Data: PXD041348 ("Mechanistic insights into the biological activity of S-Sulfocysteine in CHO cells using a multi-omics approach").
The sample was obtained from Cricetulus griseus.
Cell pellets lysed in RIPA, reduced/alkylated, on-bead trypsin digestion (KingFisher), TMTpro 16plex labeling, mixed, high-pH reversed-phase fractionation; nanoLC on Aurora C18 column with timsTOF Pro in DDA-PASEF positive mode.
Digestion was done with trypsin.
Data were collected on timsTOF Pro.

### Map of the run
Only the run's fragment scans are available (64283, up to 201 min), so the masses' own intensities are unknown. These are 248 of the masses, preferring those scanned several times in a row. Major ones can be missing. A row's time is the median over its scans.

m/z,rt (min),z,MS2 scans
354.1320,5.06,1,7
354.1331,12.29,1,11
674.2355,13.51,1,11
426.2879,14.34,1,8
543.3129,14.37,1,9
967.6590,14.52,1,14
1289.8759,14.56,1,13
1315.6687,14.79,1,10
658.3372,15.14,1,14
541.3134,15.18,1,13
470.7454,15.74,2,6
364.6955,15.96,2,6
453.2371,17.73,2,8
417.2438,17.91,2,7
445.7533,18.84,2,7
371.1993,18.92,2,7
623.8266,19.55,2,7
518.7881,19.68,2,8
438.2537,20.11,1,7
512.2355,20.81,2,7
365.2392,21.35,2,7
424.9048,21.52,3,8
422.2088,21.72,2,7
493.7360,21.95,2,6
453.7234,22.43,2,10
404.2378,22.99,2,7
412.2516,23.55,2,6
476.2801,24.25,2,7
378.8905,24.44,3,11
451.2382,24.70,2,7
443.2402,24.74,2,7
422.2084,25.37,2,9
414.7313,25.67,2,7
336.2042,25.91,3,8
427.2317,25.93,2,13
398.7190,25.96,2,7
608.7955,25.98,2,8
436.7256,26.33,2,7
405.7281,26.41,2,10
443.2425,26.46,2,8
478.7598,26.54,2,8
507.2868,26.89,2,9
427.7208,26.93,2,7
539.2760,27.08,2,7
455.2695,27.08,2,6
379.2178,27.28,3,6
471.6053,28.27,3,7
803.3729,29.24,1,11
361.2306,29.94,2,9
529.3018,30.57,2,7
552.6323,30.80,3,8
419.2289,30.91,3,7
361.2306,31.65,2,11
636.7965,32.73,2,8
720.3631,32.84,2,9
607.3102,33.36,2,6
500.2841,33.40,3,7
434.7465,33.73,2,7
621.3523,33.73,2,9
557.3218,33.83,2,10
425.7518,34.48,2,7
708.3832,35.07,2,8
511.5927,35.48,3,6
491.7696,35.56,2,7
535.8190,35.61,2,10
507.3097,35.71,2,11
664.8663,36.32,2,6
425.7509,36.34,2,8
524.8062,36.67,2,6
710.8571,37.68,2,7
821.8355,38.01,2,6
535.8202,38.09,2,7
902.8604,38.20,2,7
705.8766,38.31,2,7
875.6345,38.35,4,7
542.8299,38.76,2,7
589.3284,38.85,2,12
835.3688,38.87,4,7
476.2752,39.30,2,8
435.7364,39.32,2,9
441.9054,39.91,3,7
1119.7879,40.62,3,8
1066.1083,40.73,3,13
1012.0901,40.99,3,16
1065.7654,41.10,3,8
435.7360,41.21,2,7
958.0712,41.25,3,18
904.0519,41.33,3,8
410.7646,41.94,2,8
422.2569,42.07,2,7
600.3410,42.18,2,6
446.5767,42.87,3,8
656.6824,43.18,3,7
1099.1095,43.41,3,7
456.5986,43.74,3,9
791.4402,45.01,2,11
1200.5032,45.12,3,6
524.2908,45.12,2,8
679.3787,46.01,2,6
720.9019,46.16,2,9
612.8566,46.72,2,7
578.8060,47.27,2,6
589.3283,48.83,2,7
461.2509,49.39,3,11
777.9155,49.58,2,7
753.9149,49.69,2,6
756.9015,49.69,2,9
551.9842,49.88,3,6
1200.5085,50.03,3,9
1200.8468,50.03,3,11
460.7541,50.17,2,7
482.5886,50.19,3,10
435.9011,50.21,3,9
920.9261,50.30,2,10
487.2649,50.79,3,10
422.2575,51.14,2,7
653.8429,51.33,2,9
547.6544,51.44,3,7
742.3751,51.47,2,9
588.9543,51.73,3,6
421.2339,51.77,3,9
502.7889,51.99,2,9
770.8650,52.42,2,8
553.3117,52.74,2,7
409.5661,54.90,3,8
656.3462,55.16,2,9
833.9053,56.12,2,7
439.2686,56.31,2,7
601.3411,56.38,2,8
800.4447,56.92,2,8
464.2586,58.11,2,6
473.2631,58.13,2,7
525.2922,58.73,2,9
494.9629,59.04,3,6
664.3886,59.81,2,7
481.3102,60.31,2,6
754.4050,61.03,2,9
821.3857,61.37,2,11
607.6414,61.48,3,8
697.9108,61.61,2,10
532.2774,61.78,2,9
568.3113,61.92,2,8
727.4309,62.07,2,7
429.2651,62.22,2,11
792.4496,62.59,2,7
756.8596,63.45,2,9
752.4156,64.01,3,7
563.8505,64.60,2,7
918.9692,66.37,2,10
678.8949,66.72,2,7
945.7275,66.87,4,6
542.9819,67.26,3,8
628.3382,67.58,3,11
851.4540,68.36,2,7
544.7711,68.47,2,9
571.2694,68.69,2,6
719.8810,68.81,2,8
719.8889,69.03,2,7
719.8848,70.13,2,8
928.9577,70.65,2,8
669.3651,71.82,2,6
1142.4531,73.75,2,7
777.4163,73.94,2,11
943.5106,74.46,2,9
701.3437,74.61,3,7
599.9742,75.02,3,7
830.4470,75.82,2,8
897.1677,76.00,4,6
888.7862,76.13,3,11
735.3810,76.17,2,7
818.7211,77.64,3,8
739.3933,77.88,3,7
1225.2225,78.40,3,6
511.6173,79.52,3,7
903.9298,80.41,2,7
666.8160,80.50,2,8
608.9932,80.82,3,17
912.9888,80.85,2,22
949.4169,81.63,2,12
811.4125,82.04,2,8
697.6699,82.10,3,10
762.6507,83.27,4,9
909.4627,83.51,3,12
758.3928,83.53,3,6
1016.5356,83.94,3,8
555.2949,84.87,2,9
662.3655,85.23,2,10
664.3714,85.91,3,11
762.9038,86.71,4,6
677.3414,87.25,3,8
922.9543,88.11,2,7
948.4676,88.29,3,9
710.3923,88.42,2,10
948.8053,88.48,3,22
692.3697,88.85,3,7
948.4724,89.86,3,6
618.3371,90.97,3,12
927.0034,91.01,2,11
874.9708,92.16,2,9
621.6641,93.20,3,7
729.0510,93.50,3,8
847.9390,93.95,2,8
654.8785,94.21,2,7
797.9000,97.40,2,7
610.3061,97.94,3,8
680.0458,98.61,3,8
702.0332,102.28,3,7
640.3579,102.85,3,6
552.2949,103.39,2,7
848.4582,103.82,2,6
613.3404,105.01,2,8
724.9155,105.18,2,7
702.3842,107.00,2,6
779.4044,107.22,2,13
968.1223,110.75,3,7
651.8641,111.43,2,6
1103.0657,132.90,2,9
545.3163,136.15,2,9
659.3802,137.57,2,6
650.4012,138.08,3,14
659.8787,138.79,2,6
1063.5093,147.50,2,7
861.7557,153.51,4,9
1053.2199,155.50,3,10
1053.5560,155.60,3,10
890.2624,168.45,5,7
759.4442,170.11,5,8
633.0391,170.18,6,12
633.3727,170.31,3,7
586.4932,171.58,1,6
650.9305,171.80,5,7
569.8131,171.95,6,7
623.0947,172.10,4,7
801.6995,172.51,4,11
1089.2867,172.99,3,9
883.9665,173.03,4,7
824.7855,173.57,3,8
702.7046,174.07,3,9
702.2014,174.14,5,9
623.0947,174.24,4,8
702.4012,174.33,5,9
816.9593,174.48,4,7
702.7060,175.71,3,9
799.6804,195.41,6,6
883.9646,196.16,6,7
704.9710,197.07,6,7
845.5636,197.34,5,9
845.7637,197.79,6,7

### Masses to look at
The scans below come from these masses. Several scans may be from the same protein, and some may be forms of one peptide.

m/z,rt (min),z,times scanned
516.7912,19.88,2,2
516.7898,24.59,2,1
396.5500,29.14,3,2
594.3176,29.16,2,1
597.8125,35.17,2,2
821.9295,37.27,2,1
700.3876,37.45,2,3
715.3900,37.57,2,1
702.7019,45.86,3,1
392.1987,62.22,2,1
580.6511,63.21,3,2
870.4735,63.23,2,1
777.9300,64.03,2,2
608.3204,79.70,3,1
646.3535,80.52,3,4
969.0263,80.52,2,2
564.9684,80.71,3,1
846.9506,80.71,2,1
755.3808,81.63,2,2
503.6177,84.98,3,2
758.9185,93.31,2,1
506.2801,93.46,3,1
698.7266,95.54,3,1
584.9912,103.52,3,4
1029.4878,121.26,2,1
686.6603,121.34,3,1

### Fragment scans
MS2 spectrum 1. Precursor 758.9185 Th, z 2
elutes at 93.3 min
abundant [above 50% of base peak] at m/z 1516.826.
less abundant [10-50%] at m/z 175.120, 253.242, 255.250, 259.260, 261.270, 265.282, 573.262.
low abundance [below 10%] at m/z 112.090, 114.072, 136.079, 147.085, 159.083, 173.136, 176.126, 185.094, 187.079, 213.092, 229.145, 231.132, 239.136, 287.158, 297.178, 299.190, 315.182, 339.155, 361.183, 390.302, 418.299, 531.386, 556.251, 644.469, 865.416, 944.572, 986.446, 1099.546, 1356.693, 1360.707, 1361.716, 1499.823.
Rank 1: [TMTpro]-IILANDPDADR 0.99
From: Phosphoglucomutase-2 (Pgm2, G3IFE7)
Peak labels: y1 +R at 175.120 | y3 +AD at 361.183 | y5 +PD at 573.262 | y9 at 986.446 | y10 +I at 1099.546 | b1 +[TMTpro]-I at 418.299 | b2 +I at 531.386 | b3 +L at 644.469 | b6 +AND at 944.572 | a1 at 390.302 | p at 1516.826

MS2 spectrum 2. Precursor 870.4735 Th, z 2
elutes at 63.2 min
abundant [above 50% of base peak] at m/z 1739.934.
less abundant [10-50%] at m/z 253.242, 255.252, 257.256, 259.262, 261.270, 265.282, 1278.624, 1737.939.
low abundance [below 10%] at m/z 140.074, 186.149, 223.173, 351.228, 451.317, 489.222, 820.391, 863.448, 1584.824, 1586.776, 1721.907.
Rank 1: [TMTpro]-AEGNNEELQK[TMTpro] 0.60
From: Phosphoglucomutase-2 (Pgm2, G3IFE7), if the peptide is right
Peak labels: y1 +K[TMTpro] at 451.317 | p at 1739.934

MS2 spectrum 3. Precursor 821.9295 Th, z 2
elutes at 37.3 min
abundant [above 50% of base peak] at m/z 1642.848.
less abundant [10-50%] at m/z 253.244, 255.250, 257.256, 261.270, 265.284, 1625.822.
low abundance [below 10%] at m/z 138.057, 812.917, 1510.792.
Rank 1: [TMTpro]-SAGGEENK[TMTpro]EN 0.60
From: Signal recognition particle subunit SRP68 (A0A8C2QNY8), if the peptide is right
Peak labels: b9 at 1510.792 | p-H2O++ at 812.917 | p at 1642.848

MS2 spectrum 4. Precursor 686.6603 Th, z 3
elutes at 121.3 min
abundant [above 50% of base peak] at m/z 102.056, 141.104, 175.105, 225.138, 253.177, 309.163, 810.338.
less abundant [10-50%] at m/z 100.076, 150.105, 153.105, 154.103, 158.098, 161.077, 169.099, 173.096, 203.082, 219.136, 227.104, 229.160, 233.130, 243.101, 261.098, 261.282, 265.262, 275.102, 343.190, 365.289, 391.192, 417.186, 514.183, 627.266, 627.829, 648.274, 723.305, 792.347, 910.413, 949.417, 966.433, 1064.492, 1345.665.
Rank 1: [Acetyl]-AEAMATPIPAPGVSGSGMDTR 0.90
From: Phosphoglucomutase-2 (Pgm2, G3IFE7)
Peak labels: y3 +DTR at 391.192 | y7 at 723.305 | y8 +S at 810.338 | y10 +GV at 966.433 | y6-H2O at 648.274 | immonium E at 102.056

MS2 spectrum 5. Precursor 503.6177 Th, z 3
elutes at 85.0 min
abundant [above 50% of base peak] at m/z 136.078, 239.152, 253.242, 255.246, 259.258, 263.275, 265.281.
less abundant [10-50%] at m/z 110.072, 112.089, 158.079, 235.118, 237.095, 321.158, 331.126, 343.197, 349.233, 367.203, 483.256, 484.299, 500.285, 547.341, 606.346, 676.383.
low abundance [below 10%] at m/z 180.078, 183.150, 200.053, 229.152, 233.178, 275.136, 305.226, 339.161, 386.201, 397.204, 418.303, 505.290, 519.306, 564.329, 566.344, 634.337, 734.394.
Rank 1: [TMTpro]-LEEVPHPLDR 0.95
From: Poly [ADP-ribose] polymerase (Parp3, G3H896)
Peak labels: y4 at 500.285 | y6 +PH at 734.394 | b1 +[TMTpro]-L at 418.303 | b2 +E at 547.341 | b3 +E at 676.383 | b6++ +VPH at 505.290 | y3-NH3 at 386.201 | y4-NH3 at 483.256 | immonium H at 110.072

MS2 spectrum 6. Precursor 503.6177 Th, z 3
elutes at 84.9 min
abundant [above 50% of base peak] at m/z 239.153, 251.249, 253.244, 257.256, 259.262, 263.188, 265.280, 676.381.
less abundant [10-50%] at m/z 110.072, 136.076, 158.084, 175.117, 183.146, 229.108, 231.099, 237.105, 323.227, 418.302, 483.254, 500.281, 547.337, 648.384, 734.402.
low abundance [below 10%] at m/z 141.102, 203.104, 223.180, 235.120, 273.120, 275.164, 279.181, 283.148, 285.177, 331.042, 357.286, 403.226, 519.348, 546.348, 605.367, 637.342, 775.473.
The same precursor as scan 5 and at about the same time. Shared peaks include scan 5's b1, b2, b3, y4 and y6.
Rank 1: [TMTpro]-LEEVPHPLDR 0.99
From: Poly [ADP-ribose] polymerase (Parp3, G3H896)
Peak labels: y1 +R at 175.117 | y3 +LD at 403.226 | y4 +P at 500.281 | y5 +H at 637.342 | y6 +P at 734.402 | b1 +[TMTpro]-L at 418.302 | b2 +E at 547.337 | b3 +E at 676.381 | y2-NH3 at 273.120 | y4-NH3 at 483.254 | a2 at 519.348 | a3 at 648.384 | immonium H at 110.072

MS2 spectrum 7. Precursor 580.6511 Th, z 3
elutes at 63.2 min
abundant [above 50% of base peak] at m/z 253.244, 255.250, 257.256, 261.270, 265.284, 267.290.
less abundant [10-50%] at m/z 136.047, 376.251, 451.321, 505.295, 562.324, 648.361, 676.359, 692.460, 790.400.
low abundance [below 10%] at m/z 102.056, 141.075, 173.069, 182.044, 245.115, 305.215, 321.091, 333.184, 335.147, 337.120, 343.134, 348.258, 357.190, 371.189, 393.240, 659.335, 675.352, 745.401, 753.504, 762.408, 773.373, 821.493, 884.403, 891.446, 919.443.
Rank 1: [TMTpro]-AEGNNEELQK[TMTpro] 0.99
From: Phosphoglucomutase-2 (Pgm2, G3IFE7)
Peak labels: y1 +K[TMTpro] at 451.321 | y3 +LQ at 692.460 | y4 +E at 821.493 | b1 +[TMTpro]-A at 376.251 | b2 +E at 505.295 | b3 +G at 562.324 | b4 +N at 676.359 | b5 +N at 790.400 | b6 +E at 919.443 | b4-NH3 at 659.335 | b5-NH3 at 773.373 | a1 at 348.258 | a4 at 648.361 | a5 at 762.408 | a6 at 891.446 | immonium E at 102.056 | intact tag at 305.215

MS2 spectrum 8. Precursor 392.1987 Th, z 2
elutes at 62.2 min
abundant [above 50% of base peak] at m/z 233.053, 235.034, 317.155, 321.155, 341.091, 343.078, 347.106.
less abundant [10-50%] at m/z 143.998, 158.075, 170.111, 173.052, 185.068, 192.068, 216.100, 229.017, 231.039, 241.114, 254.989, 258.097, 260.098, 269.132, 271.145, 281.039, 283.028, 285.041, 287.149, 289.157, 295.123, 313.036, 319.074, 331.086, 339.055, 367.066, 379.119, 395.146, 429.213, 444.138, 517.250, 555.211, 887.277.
Rank 1: no peptide assigned

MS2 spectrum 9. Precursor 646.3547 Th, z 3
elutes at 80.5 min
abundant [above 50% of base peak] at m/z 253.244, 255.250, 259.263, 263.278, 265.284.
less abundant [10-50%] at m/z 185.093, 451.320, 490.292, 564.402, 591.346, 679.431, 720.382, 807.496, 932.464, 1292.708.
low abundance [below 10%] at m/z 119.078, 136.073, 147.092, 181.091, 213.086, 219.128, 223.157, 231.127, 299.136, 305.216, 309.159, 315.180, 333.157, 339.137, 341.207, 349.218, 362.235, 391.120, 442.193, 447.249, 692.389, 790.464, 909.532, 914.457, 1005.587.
Rank 1: [TMTpro]-GQTEPDPTQDIK[TMTpro] 0.99
From: Poly [ADP-ribose] polymerase (Parp3, G3H896)
Peak labels: y1 +K[TMTpro] at 451.320 | y2 +I at 564.402 | y3 +D at 679.431 | y4 +Q at 807.496 | y6 +PT at 1005.587 | b1 +[TMTpro]-G at 362.235 | b2 +Q at 490.292 | b3 +T at 591.346 | b4 +E at 720.382 | b6 +PD at 932.464 | y4-NH3 at 790.464 | b6-H2O at 914.457 | a4 at 692.389 | internal DPTQ at 442.193 | intact tag at 305.216

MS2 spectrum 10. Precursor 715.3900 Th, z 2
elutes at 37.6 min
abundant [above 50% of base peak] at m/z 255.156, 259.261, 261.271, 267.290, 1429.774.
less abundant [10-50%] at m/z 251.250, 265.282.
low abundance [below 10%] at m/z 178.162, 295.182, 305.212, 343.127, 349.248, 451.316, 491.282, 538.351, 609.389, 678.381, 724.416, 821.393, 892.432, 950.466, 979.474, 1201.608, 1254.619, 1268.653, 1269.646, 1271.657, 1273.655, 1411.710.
Rank 1: [TMTpro]-GESQDASK[TMTpro] 0.90
From: Splicing factor 45 (Rbm17, G3GR69)
Peak labels: y1 +K[TMTpro] at 451.316 | y2 +S at 538.351 | y3 +A at 609.389 | y4 +D at 724.416 | b2 +[TMTpro]-GE at 491.282 | b5 +SQD at 821.393 | b6 +A at 892.432 | b7 +S at 979.474 | p at 1429.774 | intact tag at 305.212

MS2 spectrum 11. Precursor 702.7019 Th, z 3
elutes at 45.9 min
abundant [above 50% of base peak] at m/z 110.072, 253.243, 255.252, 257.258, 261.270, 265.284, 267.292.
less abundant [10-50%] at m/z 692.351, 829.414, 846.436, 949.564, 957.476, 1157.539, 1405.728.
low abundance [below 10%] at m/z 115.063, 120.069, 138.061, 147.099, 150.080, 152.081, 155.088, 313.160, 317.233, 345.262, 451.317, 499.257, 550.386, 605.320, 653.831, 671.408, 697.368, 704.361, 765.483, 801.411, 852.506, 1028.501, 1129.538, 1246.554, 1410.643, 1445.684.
Rank 1: [TMTpro]-ANDSHQAEPSSQVK[TMTpro] 0.99
From: Signal recognition particle subunit SRP68 (A0A8C2QNY8)
Peak labels: y1 +K[TMTpro] at 451.317 | y2 +V at 550.386 | y4 +SQ at 765.483 | y5 +S at 852.506 | y6 +P at 949.564 | b3 +[TMTpro]-AND at 605.320 | b4 +S at 692.351 | b5 +H at 829.414 | b6 +Q at 957.476 | b7 +A at 1028.501 | b8 +E at 1157.539 | b11-H2O at 1410.643 | a5 at 801.411 | immonium H at 110.072

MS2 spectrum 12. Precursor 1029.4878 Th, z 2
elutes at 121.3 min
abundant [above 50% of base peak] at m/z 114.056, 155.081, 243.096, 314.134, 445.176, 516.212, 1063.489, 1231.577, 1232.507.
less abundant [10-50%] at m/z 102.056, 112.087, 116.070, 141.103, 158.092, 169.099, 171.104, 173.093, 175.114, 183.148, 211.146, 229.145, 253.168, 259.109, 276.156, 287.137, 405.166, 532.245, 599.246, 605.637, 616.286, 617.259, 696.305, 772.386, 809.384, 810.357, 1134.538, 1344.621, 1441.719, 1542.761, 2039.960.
Rank 1: [Acetyl]-AEAMATPIPAPGVSGSGMDTR 0.99
From: Phosphoglucomutase-2 (Pgm2, G3IFE7)
Peak labels: y8 at 810.357 | y11 +PGV at 1063.489 | y11++ at 532.245 | y12 +A at 1134.538 | y13 +P at 1231.577 | y13++ at 616.286 | y15 +PI at 1441.719 | y16 +T at 1542.761 | b1 +[Acetyl]-A at 114.056 | b2 +E at 243.096 | b3 +A at 314.134 | b4 +M at 445.176 | b5 +A at 516.212 | b6 +T at 617.259 | y1-NH3 at 158.092 | b6-H2O at 599.246 | b7-H2O at 696.305 | b8-H2O at 809.384 | internal PA-CO at 141.103 | internal PG at 155.081 | internal PA at 169.099 | internal AT at 173.093 | internal PI-CO at 183.148 | internal PI at 211.146 | immonium E at 102.056 | immonium R-NH3 at 112.087

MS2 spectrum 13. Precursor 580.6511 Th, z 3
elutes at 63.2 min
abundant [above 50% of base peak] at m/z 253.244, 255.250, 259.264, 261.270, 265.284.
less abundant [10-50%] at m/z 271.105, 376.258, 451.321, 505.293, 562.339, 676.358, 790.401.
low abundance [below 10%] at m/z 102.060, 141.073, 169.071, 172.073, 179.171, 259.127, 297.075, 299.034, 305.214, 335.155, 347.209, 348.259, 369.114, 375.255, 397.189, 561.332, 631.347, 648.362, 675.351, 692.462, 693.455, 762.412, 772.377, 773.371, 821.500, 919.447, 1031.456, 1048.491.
Same precursor as scan 7 and at about the same time. Recurring here: that scan's b1, b2, b4, b5, b6, y1, y3 and y4.
Rank 1: [TMTpro]-AEGNNEELQK[TMTpro] 0.99
From: Phosphoglucomutase-2 (Pgm2, G3IFE7)
Peak labels: y1 +K[TMTpro] at 451.321 | y3 +LQ at 692.462 | y4 +E at 821.500 | b1 +[TMTpro]-A at 376.258 | b2 +E at 505.293 | b4 +GN at 676.358 | b5 +N at 790.401 | b6 +E at 919.447 | b7 +E at 1048.491 | b5-H2O at 772.377 | b5-NH3 at 773.371 | b7-NH3 at 1031.456 | a1 at 348.259 | a4 at 648.362 | intact tag at 305.214

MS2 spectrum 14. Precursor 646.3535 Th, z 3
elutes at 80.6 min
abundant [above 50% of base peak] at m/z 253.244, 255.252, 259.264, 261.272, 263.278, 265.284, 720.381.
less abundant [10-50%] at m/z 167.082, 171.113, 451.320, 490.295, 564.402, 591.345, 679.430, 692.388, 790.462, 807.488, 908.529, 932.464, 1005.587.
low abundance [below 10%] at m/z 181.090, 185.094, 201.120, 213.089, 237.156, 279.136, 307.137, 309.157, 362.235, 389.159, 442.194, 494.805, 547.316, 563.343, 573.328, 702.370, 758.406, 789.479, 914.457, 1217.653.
The same precursor as scan 9 and at about the same time. Shared peaks include that scan's b3, b4, b6, y1, y2, y3, y4 and y6.
Rank 1: [TMTpro]-GQTEPDPTQDIK[TMTpro] 0.99
From: Poly [ADP-ribose] polymerase (Parp3, G3H896)
Peak labels: y1 +K[TMTpro] at 451.320 | y2 +I at 564.402 | y3 +D at 679.430 | y4 +Q at 807.488 | y5 +T at 908.529 | y6 +P at 1005.587 | y8 +PD at 1217.653 | b1 +[TMTpro]-G at 362.235 | b2 +Q at 490.295 | b3 +T at 591.345 | b4 +E at 720.381 | b6 +PD at 932.464 | y4-H2O at 789.479 | y4-NH3 at 790.462 | b3-H2O at 573.328 | b4-H2O at 702.370 | b6-H2O at 914.457 | a3 at 563.343 | a4 at 692.388 | internal DPTQ at 442.194

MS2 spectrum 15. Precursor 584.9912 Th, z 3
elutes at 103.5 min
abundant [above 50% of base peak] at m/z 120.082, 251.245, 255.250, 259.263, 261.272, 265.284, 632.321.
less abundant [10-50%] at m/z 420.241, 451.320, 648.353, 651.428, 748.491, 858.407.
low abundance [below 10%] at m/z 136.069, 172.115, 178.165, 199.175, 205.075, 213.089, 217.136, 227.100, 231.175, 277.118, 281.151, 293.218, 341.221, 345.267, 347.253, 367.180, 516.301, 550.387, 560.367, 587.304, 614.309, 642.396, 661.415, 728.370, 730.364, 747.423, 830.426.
Rank 1: [TMTpro]-DPDPEFPTVK[TMTpro] 0.99
From: Phosphoglucomutase-2 (Pgm2, G3IFE7)
Peak labels: y1 +K[TMTpro] at 451.320 | y2 +V at 550.387 | y3 +T at 651.428 | y4 +P at 748.491 | b1 +[TMTpro]-D at 420.241 | b3 +PD at 632.321 | b5 +PE at 858.407 | b3-H2O at 614.309 | a5 at 830.426 | immonium F at 120.082

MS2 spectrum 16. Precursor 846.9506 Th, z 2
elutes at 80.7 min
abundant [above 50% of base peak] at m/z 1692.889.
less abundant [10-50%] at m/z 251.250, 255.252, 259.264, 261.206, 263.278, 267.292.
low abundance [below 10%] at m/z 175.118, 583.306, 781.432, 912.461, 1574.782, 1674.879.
Rank 1: [TMTpro]-DYTLDGESGK[TMTpro] 0.60
From: Signal recognition particle subunit SRP68 (A0A8C2QNY8), if the peptide is right
Peak labels: y5 at 781.432 | b2 +[TMTpro]-DY at 583.306 | b5 +TLD at 912.461 | p at 1692.889

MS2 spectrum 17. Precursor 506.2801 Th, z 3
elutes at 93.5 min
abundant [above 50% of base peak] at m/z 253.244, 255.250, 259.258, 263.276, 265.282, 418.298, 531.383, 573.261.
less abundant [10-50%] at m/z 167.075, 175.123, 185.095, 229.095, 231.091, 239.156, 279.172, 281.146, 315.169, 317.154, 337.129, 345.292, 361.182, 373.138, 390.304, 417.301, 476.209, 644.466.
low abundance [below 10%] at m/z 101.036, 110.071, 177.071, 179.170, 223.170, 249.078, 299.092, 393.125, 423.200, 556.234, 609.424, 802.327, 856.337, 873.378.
The same neutral mass as scan 1, in a different charge state and at about the same time. The peaks in common include scan 1's b1, b2, b3, y3 and y5.
Rank 1: [TMTpro]-IILANDPDADR 0.99
From: Phosphoglucomutase-2 (Pgm2, G3IFE7)
Peak labels: y3 +ADR at 361.182 | y4 +D at 476.209 | y5 +P at 573.261 | y7 +ND at 802.327 | b1 +[TMTpro]-I at 418.298 | b2 +I at 531.383 | b3 +L at 644.466 | y5-NH3 at 556.234 | y8-NH3 at 856.337 | a1 at 390.304

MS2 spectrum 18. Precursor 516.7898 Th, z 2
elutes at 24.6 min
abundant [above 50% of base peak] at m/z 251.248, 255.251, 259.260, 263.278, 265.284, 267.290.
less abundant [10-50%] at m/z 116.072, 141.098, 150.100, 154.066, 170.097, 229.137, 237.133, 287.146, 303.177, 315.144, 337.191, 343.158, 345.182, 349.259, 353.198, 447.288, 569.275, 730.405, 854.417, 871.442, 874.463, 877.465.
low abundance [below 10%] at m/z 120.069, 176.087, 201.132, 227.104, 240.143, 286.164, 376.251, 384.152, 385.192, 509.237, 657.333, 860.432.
Rank 1: [TMTpro]-AAPADQR 0.90
From: Poly [ADP-ribose] polymerase (Parp3, G3H896)
Peak labels: y2 +QR at 303.177 | y6 at 657.333 | b1 +[TMTpro]-A at 376.251 | b2 +A at 447.288 | b5 +PAD at 730.405

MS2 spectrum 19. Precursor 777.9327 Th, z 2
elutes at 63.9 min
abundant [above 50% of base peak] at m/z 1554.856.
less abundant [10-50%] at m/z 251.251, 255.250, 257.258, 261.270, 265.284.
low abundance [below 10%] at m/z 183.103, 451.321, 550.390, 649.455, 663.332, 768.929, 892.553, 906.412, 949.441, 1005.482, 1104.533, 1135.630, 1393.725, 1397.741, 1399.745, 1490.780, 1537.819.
Rank 1: [TMTpro]-DNEDQVVK[TMTpro] 0.90
From: 2-hydroxyacyl-CoA lyase 2 (Ilvbl, A0A061I2U9)
Peak labels: y1 +K[TMTpro] at 451.321 | y2 +V at 550.390 | y3 +V at 649.455 | y5 +DQ at 892.553 | y7 +NE at 1135.630 | b3 +[TMTpro]-DNE at 663.332 | b5 +DQ at 906.412 | b6 +V at 1005.482 | p-H2O++ at 768.929 | p at 1554.856

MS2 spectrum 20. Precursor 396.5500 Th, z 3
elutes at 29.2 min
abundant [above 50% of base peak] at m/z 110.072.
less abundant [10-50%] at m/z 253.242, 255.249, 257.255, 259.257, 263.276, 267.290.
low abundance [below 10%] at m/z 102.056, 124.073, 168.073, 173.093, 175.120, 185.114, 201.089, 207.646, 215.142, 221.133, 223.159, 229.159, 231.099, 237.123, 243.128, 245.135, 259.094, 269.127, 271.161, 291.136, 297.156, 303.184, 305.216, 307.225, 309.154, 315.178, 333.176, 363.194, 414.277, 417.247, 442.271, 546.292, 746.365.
Rank 1: [TMTpro]-HAEELER 0.95
From: Signal recognition particle subunit SRP68 (A0A8C2QNY8)
Peak labels: y1 +R at 175.120 | y3 +LE at 417.247 | y4 +E at 546.292 | y6 +AE at 746.365 | b1 +[TMTpro]-H at 442.271 | a1 at 414.277 | immonium E at 102.056 | immonium H at 110.072 | intact tag at 305.216

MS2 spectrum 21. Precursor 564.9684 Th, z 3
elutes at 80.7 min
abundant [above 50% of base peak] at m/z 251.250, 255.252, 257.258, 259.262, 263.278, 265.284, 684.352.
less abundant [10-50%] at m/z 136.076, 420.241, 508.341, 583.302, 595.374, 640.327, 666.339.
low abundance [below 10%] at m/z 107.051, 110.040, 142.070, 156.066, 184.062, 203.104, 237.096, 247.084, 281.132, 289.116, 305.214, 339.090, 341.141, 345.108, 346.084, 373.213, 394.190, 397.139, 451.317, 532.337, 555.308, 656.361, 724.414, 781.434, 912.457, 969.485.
Rank 1: [TMTpro]-DYTLDGESGK[TMTpro] 0.99
From: Signal recognition particle subunit SRP68 (A0A8C2QNY8)
Peak labels: y1 +K[TMTpro] at 451.317 | y2 +G at 508.341 | y3 +S at 595.374 | y4 +E at 724.414 | y5 +G at 781.434 | b1 +[TMTpro]-D at 420.241 | b2 +Y at 583.302 | b3 +T at 684.352 | b5 +LD at 912.457 | b6 +G at 969.485 | b3-H2O at 666.339 | a2 at 555.308 | a3 at 656.361 | immonium Y at 136.076 | intact tag at 305.214

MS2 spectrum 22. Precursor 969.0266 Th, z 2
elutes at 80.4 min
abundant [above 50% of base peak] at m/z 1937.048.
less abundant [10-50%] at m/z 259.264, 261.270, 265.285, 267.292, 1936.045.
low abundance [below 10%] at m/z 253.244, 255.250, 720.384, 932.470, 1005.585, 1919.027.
Same neutral mass as scan 14, at another charge and at about the same time. Recurring here: that scan's b4, b6 and y6.
Rank 1: [TMTpro]-GQTEPDPTQDIK[TMTpro] 0.60
From: Poly [ADP-ribose] polymerase (Parp3, G3H896), if the peptide is right
Peak labels: y6 at 1005.585 | b4 at 720.384 | b6 +PD at 932.470 | p at 1937.048

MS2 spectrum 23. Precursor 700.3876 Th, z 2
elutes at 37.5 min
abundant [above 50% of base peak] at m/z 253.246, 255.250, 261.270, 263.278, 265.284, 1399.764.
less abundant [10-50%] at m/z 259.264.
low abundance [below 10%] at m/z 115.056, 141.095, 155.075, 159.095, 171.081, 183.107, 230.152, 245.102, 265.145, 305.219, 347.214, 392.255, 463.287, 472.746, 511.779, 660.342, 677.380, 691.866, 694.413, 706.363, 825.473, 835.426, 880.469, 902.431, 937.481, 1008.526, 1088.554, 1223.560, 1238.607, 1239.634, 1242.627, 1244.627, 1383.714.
Rank 1: [TMTpro]-SAGGEENK[TMTpro] 0.90
From: Signal recognition particle subunit SRP68 (A0A8C2QNY8)
Peak labels: y3 +ENK[TMTpro] at 694.413 | y5 +GE at 880.469 | y6 +G at 937.481 | y7 +A at 1008.526 | b2 +[TMTpro]-SA at 463.287 | b5 +GGE at 706.363 | b6 +E at 835.426 | y3-NH3 at 677.380 | p-NH3++ at 691.866 | p at 1399.764

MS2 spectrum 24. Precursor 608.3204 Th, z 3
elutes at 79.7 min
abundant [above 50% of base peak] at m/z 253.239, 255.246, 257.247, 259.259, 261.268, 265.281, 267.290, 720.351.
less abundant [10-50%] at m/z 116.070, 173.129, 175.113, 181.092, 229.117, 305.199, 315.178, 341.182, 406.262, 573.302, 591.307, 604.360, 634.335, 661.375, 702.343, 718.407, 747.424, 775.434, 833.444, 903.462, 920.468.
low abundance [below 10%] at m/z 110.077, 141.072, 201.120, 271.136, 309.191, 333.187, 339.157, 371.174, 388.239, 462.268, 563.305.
Rank 1: [TMTpro]-TPTGGGQSLEELSSR 0.99
From: Poly [ADP-ribose] polymerase (Parp3, G3H896)
Peak labels: y4 at 462.268 | y5 +E at 591.307 | y6 +E at 720.351 | y7 +L at 833.444 | y8 +S at 920.468 | b1 +[TMTpro]-T at 406.262 | b3 +PT at 604.360 | b4 +G at 661.375 | b5 +G at 718.407 | b6 +G at 775.434 | y5-H2O at 573.302 | y6-H2O at 702.343

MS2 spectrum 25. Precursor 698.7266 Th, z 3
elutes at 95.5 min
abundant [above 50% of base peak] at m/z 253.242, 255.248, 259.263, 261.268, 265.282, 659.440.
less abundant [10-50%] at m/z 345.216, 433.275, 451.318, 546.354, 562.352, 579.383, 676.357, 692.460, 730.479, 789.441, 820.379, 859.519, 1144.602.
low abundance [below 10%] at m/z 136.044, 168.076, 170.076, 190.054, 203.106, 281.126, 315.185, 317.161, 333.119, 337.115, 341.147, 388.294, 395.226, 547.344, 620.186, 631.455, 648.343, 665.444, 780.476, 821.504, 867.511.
Compared with scan 7, this peptide measures about 354.23 Da heavier. Recurring here: that scan's y1, y3 and y4. Moved by the same mass: that scan's b1 to 730.479 (b4 here), b2 to 859.519 (b5 here).
Rank 1: [TMTpro]-QLIAEGNNEELQK[TMTpro] 0.99
From: Phosphoglucomutase-2 (Pgm2, G3IFE7)
Peak labels: y1 +K[TMTpro] at 451.318 | y2 +Q at 579.383 | y3 +L at 692.460 | y4 +E at 821.504 | b1 +[TMTpro]-Q at 433.275 | b2 +L at 546.354 | b3 +I at 659.440 | b4 +A at 730.479 | b5 +E at 859.519 | y2-NH3 at 562.352 | a3 at 631.455

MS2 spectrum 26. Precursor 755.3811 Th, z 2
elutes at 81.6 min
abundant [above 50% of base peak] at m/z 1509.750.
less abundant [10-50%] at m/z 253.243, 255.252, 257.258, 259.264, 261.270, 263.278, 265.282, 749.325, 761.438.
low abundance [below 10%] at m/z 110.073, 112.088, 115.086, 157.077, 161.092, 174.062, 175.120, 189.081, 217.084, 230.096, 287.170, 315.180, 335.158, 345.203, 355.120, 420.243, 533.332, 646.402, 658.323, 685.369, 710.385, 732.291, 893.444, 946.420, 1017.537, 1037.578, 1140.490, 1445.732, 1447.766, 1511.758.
Rank 1: [TMTpro]-DLIDPC[Carbamidomethyl]TSER 0.65
From: Dystonin (Dst, A0A8C2LHE5), if the peptide is right
Peak labels: y1 +R at 175.120 | y6 at 749.325 | b1 +[TMTpro]-D at 420.243 | b2 +L at 533.332 | b3 +I at 646.402 | b4 +D at 761.438 | y6-NH3 at 732.291 | p at 1509.750 | immonium R-NH3 at 112.088

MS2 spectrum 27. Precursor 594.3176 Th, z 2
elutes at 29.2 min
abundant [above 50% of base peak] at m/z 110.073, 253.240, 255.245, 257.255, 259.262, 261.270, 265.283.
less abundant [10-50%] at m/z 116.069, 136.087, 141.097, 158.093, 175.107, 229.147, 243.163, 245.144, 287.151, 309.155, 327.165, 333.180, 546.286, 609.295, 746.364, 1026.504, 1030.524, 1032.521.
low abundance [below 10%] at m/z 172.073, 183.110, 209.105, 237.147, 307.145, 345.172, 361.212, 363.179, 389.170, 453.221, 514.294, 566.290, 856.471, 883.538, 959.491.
Rank 1: [TMTpro]-HAEELER 0.90
From: Signal recognition particle subunit SRP68 (A0A8C2QNY8)
Peak labels: y4 at 546.286 | y6 +AE at 746.364 | y1-NH3 at 158.093 | immonium H at 110.073

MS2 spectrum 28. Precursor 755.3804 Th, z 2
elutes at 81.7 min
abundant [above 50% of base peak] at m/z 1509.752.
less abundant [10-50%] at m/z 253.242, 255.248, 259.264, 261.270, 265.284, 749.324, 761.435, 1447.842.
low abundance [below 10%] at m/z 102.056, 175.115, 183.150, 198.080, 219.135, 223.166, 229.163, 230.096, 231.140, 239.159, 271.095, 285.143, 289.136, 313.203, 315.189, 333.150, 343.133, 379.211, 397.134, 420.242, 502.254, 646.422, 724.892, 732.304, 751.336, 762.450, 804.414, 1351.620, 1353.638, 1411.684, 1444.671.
Rank 1: [TMTpro]-DLIDPC[Carbamidomethyl]TSER 0.50
From: Dystonin (Dst, A0A8C2LHE5), if the peptide is right
Peak labels: y6 at 749.324 | b1 +[TMTpro]-D at 420.242 | b3 +LI at 646.422 | b4 +D at 761.435 | y6-NH3 at 732.304 | p at 1509.752 | immonium E at 102.056

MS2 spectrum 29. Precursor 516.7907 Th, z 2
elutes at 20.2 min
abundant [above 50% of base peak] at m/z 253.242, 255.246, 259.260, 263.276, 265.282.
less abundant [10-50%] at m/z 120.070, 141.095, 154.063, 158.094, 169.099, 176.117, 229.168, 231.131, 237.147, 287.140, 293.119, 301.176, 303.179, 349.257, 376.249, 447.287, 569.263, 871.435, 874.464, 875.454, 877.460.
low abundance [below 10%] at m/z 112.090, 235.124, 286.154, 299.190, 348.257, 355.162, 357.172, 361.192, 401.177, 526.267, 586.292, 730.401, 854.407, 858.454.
Same precursor as scan 18, but 4 min earlier. Shared peaks include scan 18's b1, b2, b5 and y2.
Rank 1: [TMTpro]-AAPADQR 0.90
From: Poly [ADP-ribose] polymerase (Parp3, G3H896)
Peak labels: y2 +QR at 303.179 | y5 +PAD at 586.292 | b1 +[TMTpro]-A at 376.249 | b2 +A at 447.287 | b5 +PAD at 730.401 | b6 +Q at 858.454 | y1-NH3 at 158.094 | y3-NH3 at 401.177 | y5-NH3 at 569.263 | a1 at 348.257

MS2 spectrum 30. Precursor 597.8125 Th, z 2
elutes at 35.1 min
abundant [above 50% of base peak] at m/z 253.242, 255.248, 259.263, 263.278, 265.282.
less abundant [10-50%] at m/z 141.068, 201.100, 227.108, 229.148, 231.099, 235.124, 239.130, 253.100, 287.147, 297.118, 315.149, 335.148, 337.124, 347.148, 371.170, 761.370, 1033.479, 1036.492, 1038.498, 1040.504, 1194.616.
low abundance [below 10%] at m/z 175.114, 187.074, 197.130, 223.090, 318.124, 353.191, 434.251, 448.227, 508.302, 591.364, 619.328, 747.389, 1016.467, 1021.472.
Rank 1: [TMTpro]-EGQQLC[Carbamidomethyl]R 0.90
From: 2-hydroxyacyl-CoA lyase 2 (Ilvbl, A0A061I2U9)
Peak labels: y1 +R at 175.114 | y2 +C[Carbamidomethyl] at 335.148 | y3 +L at 448.227 | y6 +GQQ at 761.370 | b1 +[TMTpro]-E at 434.251 | b3 +GQ at 619.328 | b4 +Q at 747.389 | y2-NH3 at 318.124 | p at 1194.616

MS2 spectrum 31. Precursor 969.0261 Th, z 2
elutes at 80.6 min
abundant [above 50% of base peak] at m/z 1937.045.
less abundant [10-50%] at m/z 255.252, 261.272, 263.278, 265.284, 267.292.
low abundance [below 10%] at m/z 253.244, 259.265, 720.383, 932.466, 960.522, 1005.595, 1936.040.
The same neutral mass as scan 14, at another charge and at about the same time. Shared peaks include that scan's b4, b6 and y6.
Rank 1: [TMTpro]-GQTEPDPTQDIK[TMTpro] 0.60
From: Poly [ADP-ribose] polymerase (Parp3, G3H896), if the peptide is right
Peak labels: y6 at 1005.595 | b4 at 720.383 | b6 +PD at 932.466 | p-NH3++ at 960.522 | p at 1937.045

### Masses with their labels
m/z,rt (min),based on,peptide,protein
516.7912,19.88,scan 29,[TMTpro]-AAPADQR,Parp3
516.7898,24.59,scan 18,[TMTpro]-AAPADQR,Parp3
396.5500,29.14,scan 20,[TMTpro]-HAEELER,Signal recognition particle subunit SRP68 (A0A8C2QNY8)
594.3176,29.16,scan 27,[TMTpro]-HAEELER,Signal recognition particle subunit SRP68 (A0A8C2QNY8)
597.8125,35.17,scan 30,[TMTpro]-EGQQLC[Carbamidomethyl]R,Ilvbl
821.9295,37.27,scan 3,[TMTpro]-SAGGEENK[TMTpro]EN (uncertain),"Signal recognition particle subunit SRP68 (A0A8C2QNY8), if the peptide is right"
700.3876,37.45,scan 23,[TMTpro]-SAGGEENK[TMTpro],Signal recognition particle subunit SRP68 (A0A8C2QNY8)
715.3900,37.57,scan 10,[TMTpro]-GESQDASK[TMTpro],Rbm17
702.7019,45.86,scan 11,[TMTpro]-ANDSHQAEPSSQVK[TMTpro],Signal recognition particle subunit SRP68 (A0A8C2QNY8)
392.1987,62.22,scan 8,unassigned,-
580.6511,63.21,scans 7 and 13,[TMTpro]-AEGNNEELQK[TMTpro],Pgm2
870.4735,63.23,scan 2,[TMTpro]-AEGNNEELQK[TMTpro] (uncertain),"Pgm2, if the peptide is right"
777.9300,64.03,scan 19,[TMTpro]-DNEDQVVK[TMTpro],Ilvbl
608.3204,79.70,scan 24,[TMTpro]-TPTGGGQSLEELSSR,Parp3
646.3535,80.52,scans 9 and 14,[TMTpro]-GQTEPDPTQDIK[TMTpro],Parp3
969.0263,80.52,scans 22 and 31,[TMTpro]-GQTEPDPTQDIK[TMTpro] (uncertain),"Parp3, if the peptide is right"
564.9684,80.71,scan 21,[TMTpro]-DYTLDGESGK[TMTpro],Signal recognition particle subunit SRP68 (A0A8C2QNY8)
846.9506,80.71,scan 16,[TMTpro]-DYTLDGESGK[TMTpro] (uncertain),"Signal recognition particle subunit SRP68 (A0A8C2QNY8), if the peptide is right"
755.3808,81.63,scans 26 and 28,[TMTpro]-DLIDPC[Carbamidomethyl]TSER (uncertain),"Dst, if the peptide is right"
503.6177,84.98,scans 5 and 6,[TMTpro]-LEEVPHPLDR,Parp3
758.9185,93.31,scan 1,[TMTpro]-IILANDPDADR,Pgm2
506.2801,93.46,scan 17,[TMTpro]-IILANDPDADR,Pgm2
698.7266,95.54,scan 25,[TMTpro]-QLIAEGNNEELQK[TMTpro],Pgm2
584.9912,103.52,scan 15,[TMTpro]-DPDPEFPTVK[TMTpro],Pgm2
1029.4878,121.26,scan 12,[Acetyl]-AEAMATPIPAPGVSGSGMDTR,Pgm2
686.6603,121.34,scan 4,[Acetyl]-AEAMATPIPAPGVSGSGMDTR,Pgm2

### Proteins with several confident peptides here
- Scans 1, 4, 7, 12, 13, 15, 17 and 25: 5 peptides of Phosphoglucomutase-2 (Pgm2, G3IFE7). These scans cover residues 2-22, 45-57, 291-300 and 325-335 of its 620 residues. Scan 2 may belong here too.
- Scans 5, 6, 9, 14, 18, 24 and 29: 4 peptides of Poly [ADP-ribose] polymerase (Parp3, G3H896). These scans cover residues 36-42, 236-250, 302-311 and 467-478 of its 527 residues. Scans 22 and 31 may belong here too.
- Scans 11, 20, 21, 23 and 27: 4 peptides of Signal recognition particle subunit SRP68 (A0A8C2QNY8). These scans cover residues 31-38, 164-170, 362-371 and 534-547 of its 625 residues. Scans 3 and 16 may belong here too.
- Scans 19 and 30: 2 peptides of 2-hydroxyacyl-CoA lyase 2 (Ilvbl, A0A061I2U9). These scans cover residues 609-616 and 620-626 of its 649 residues.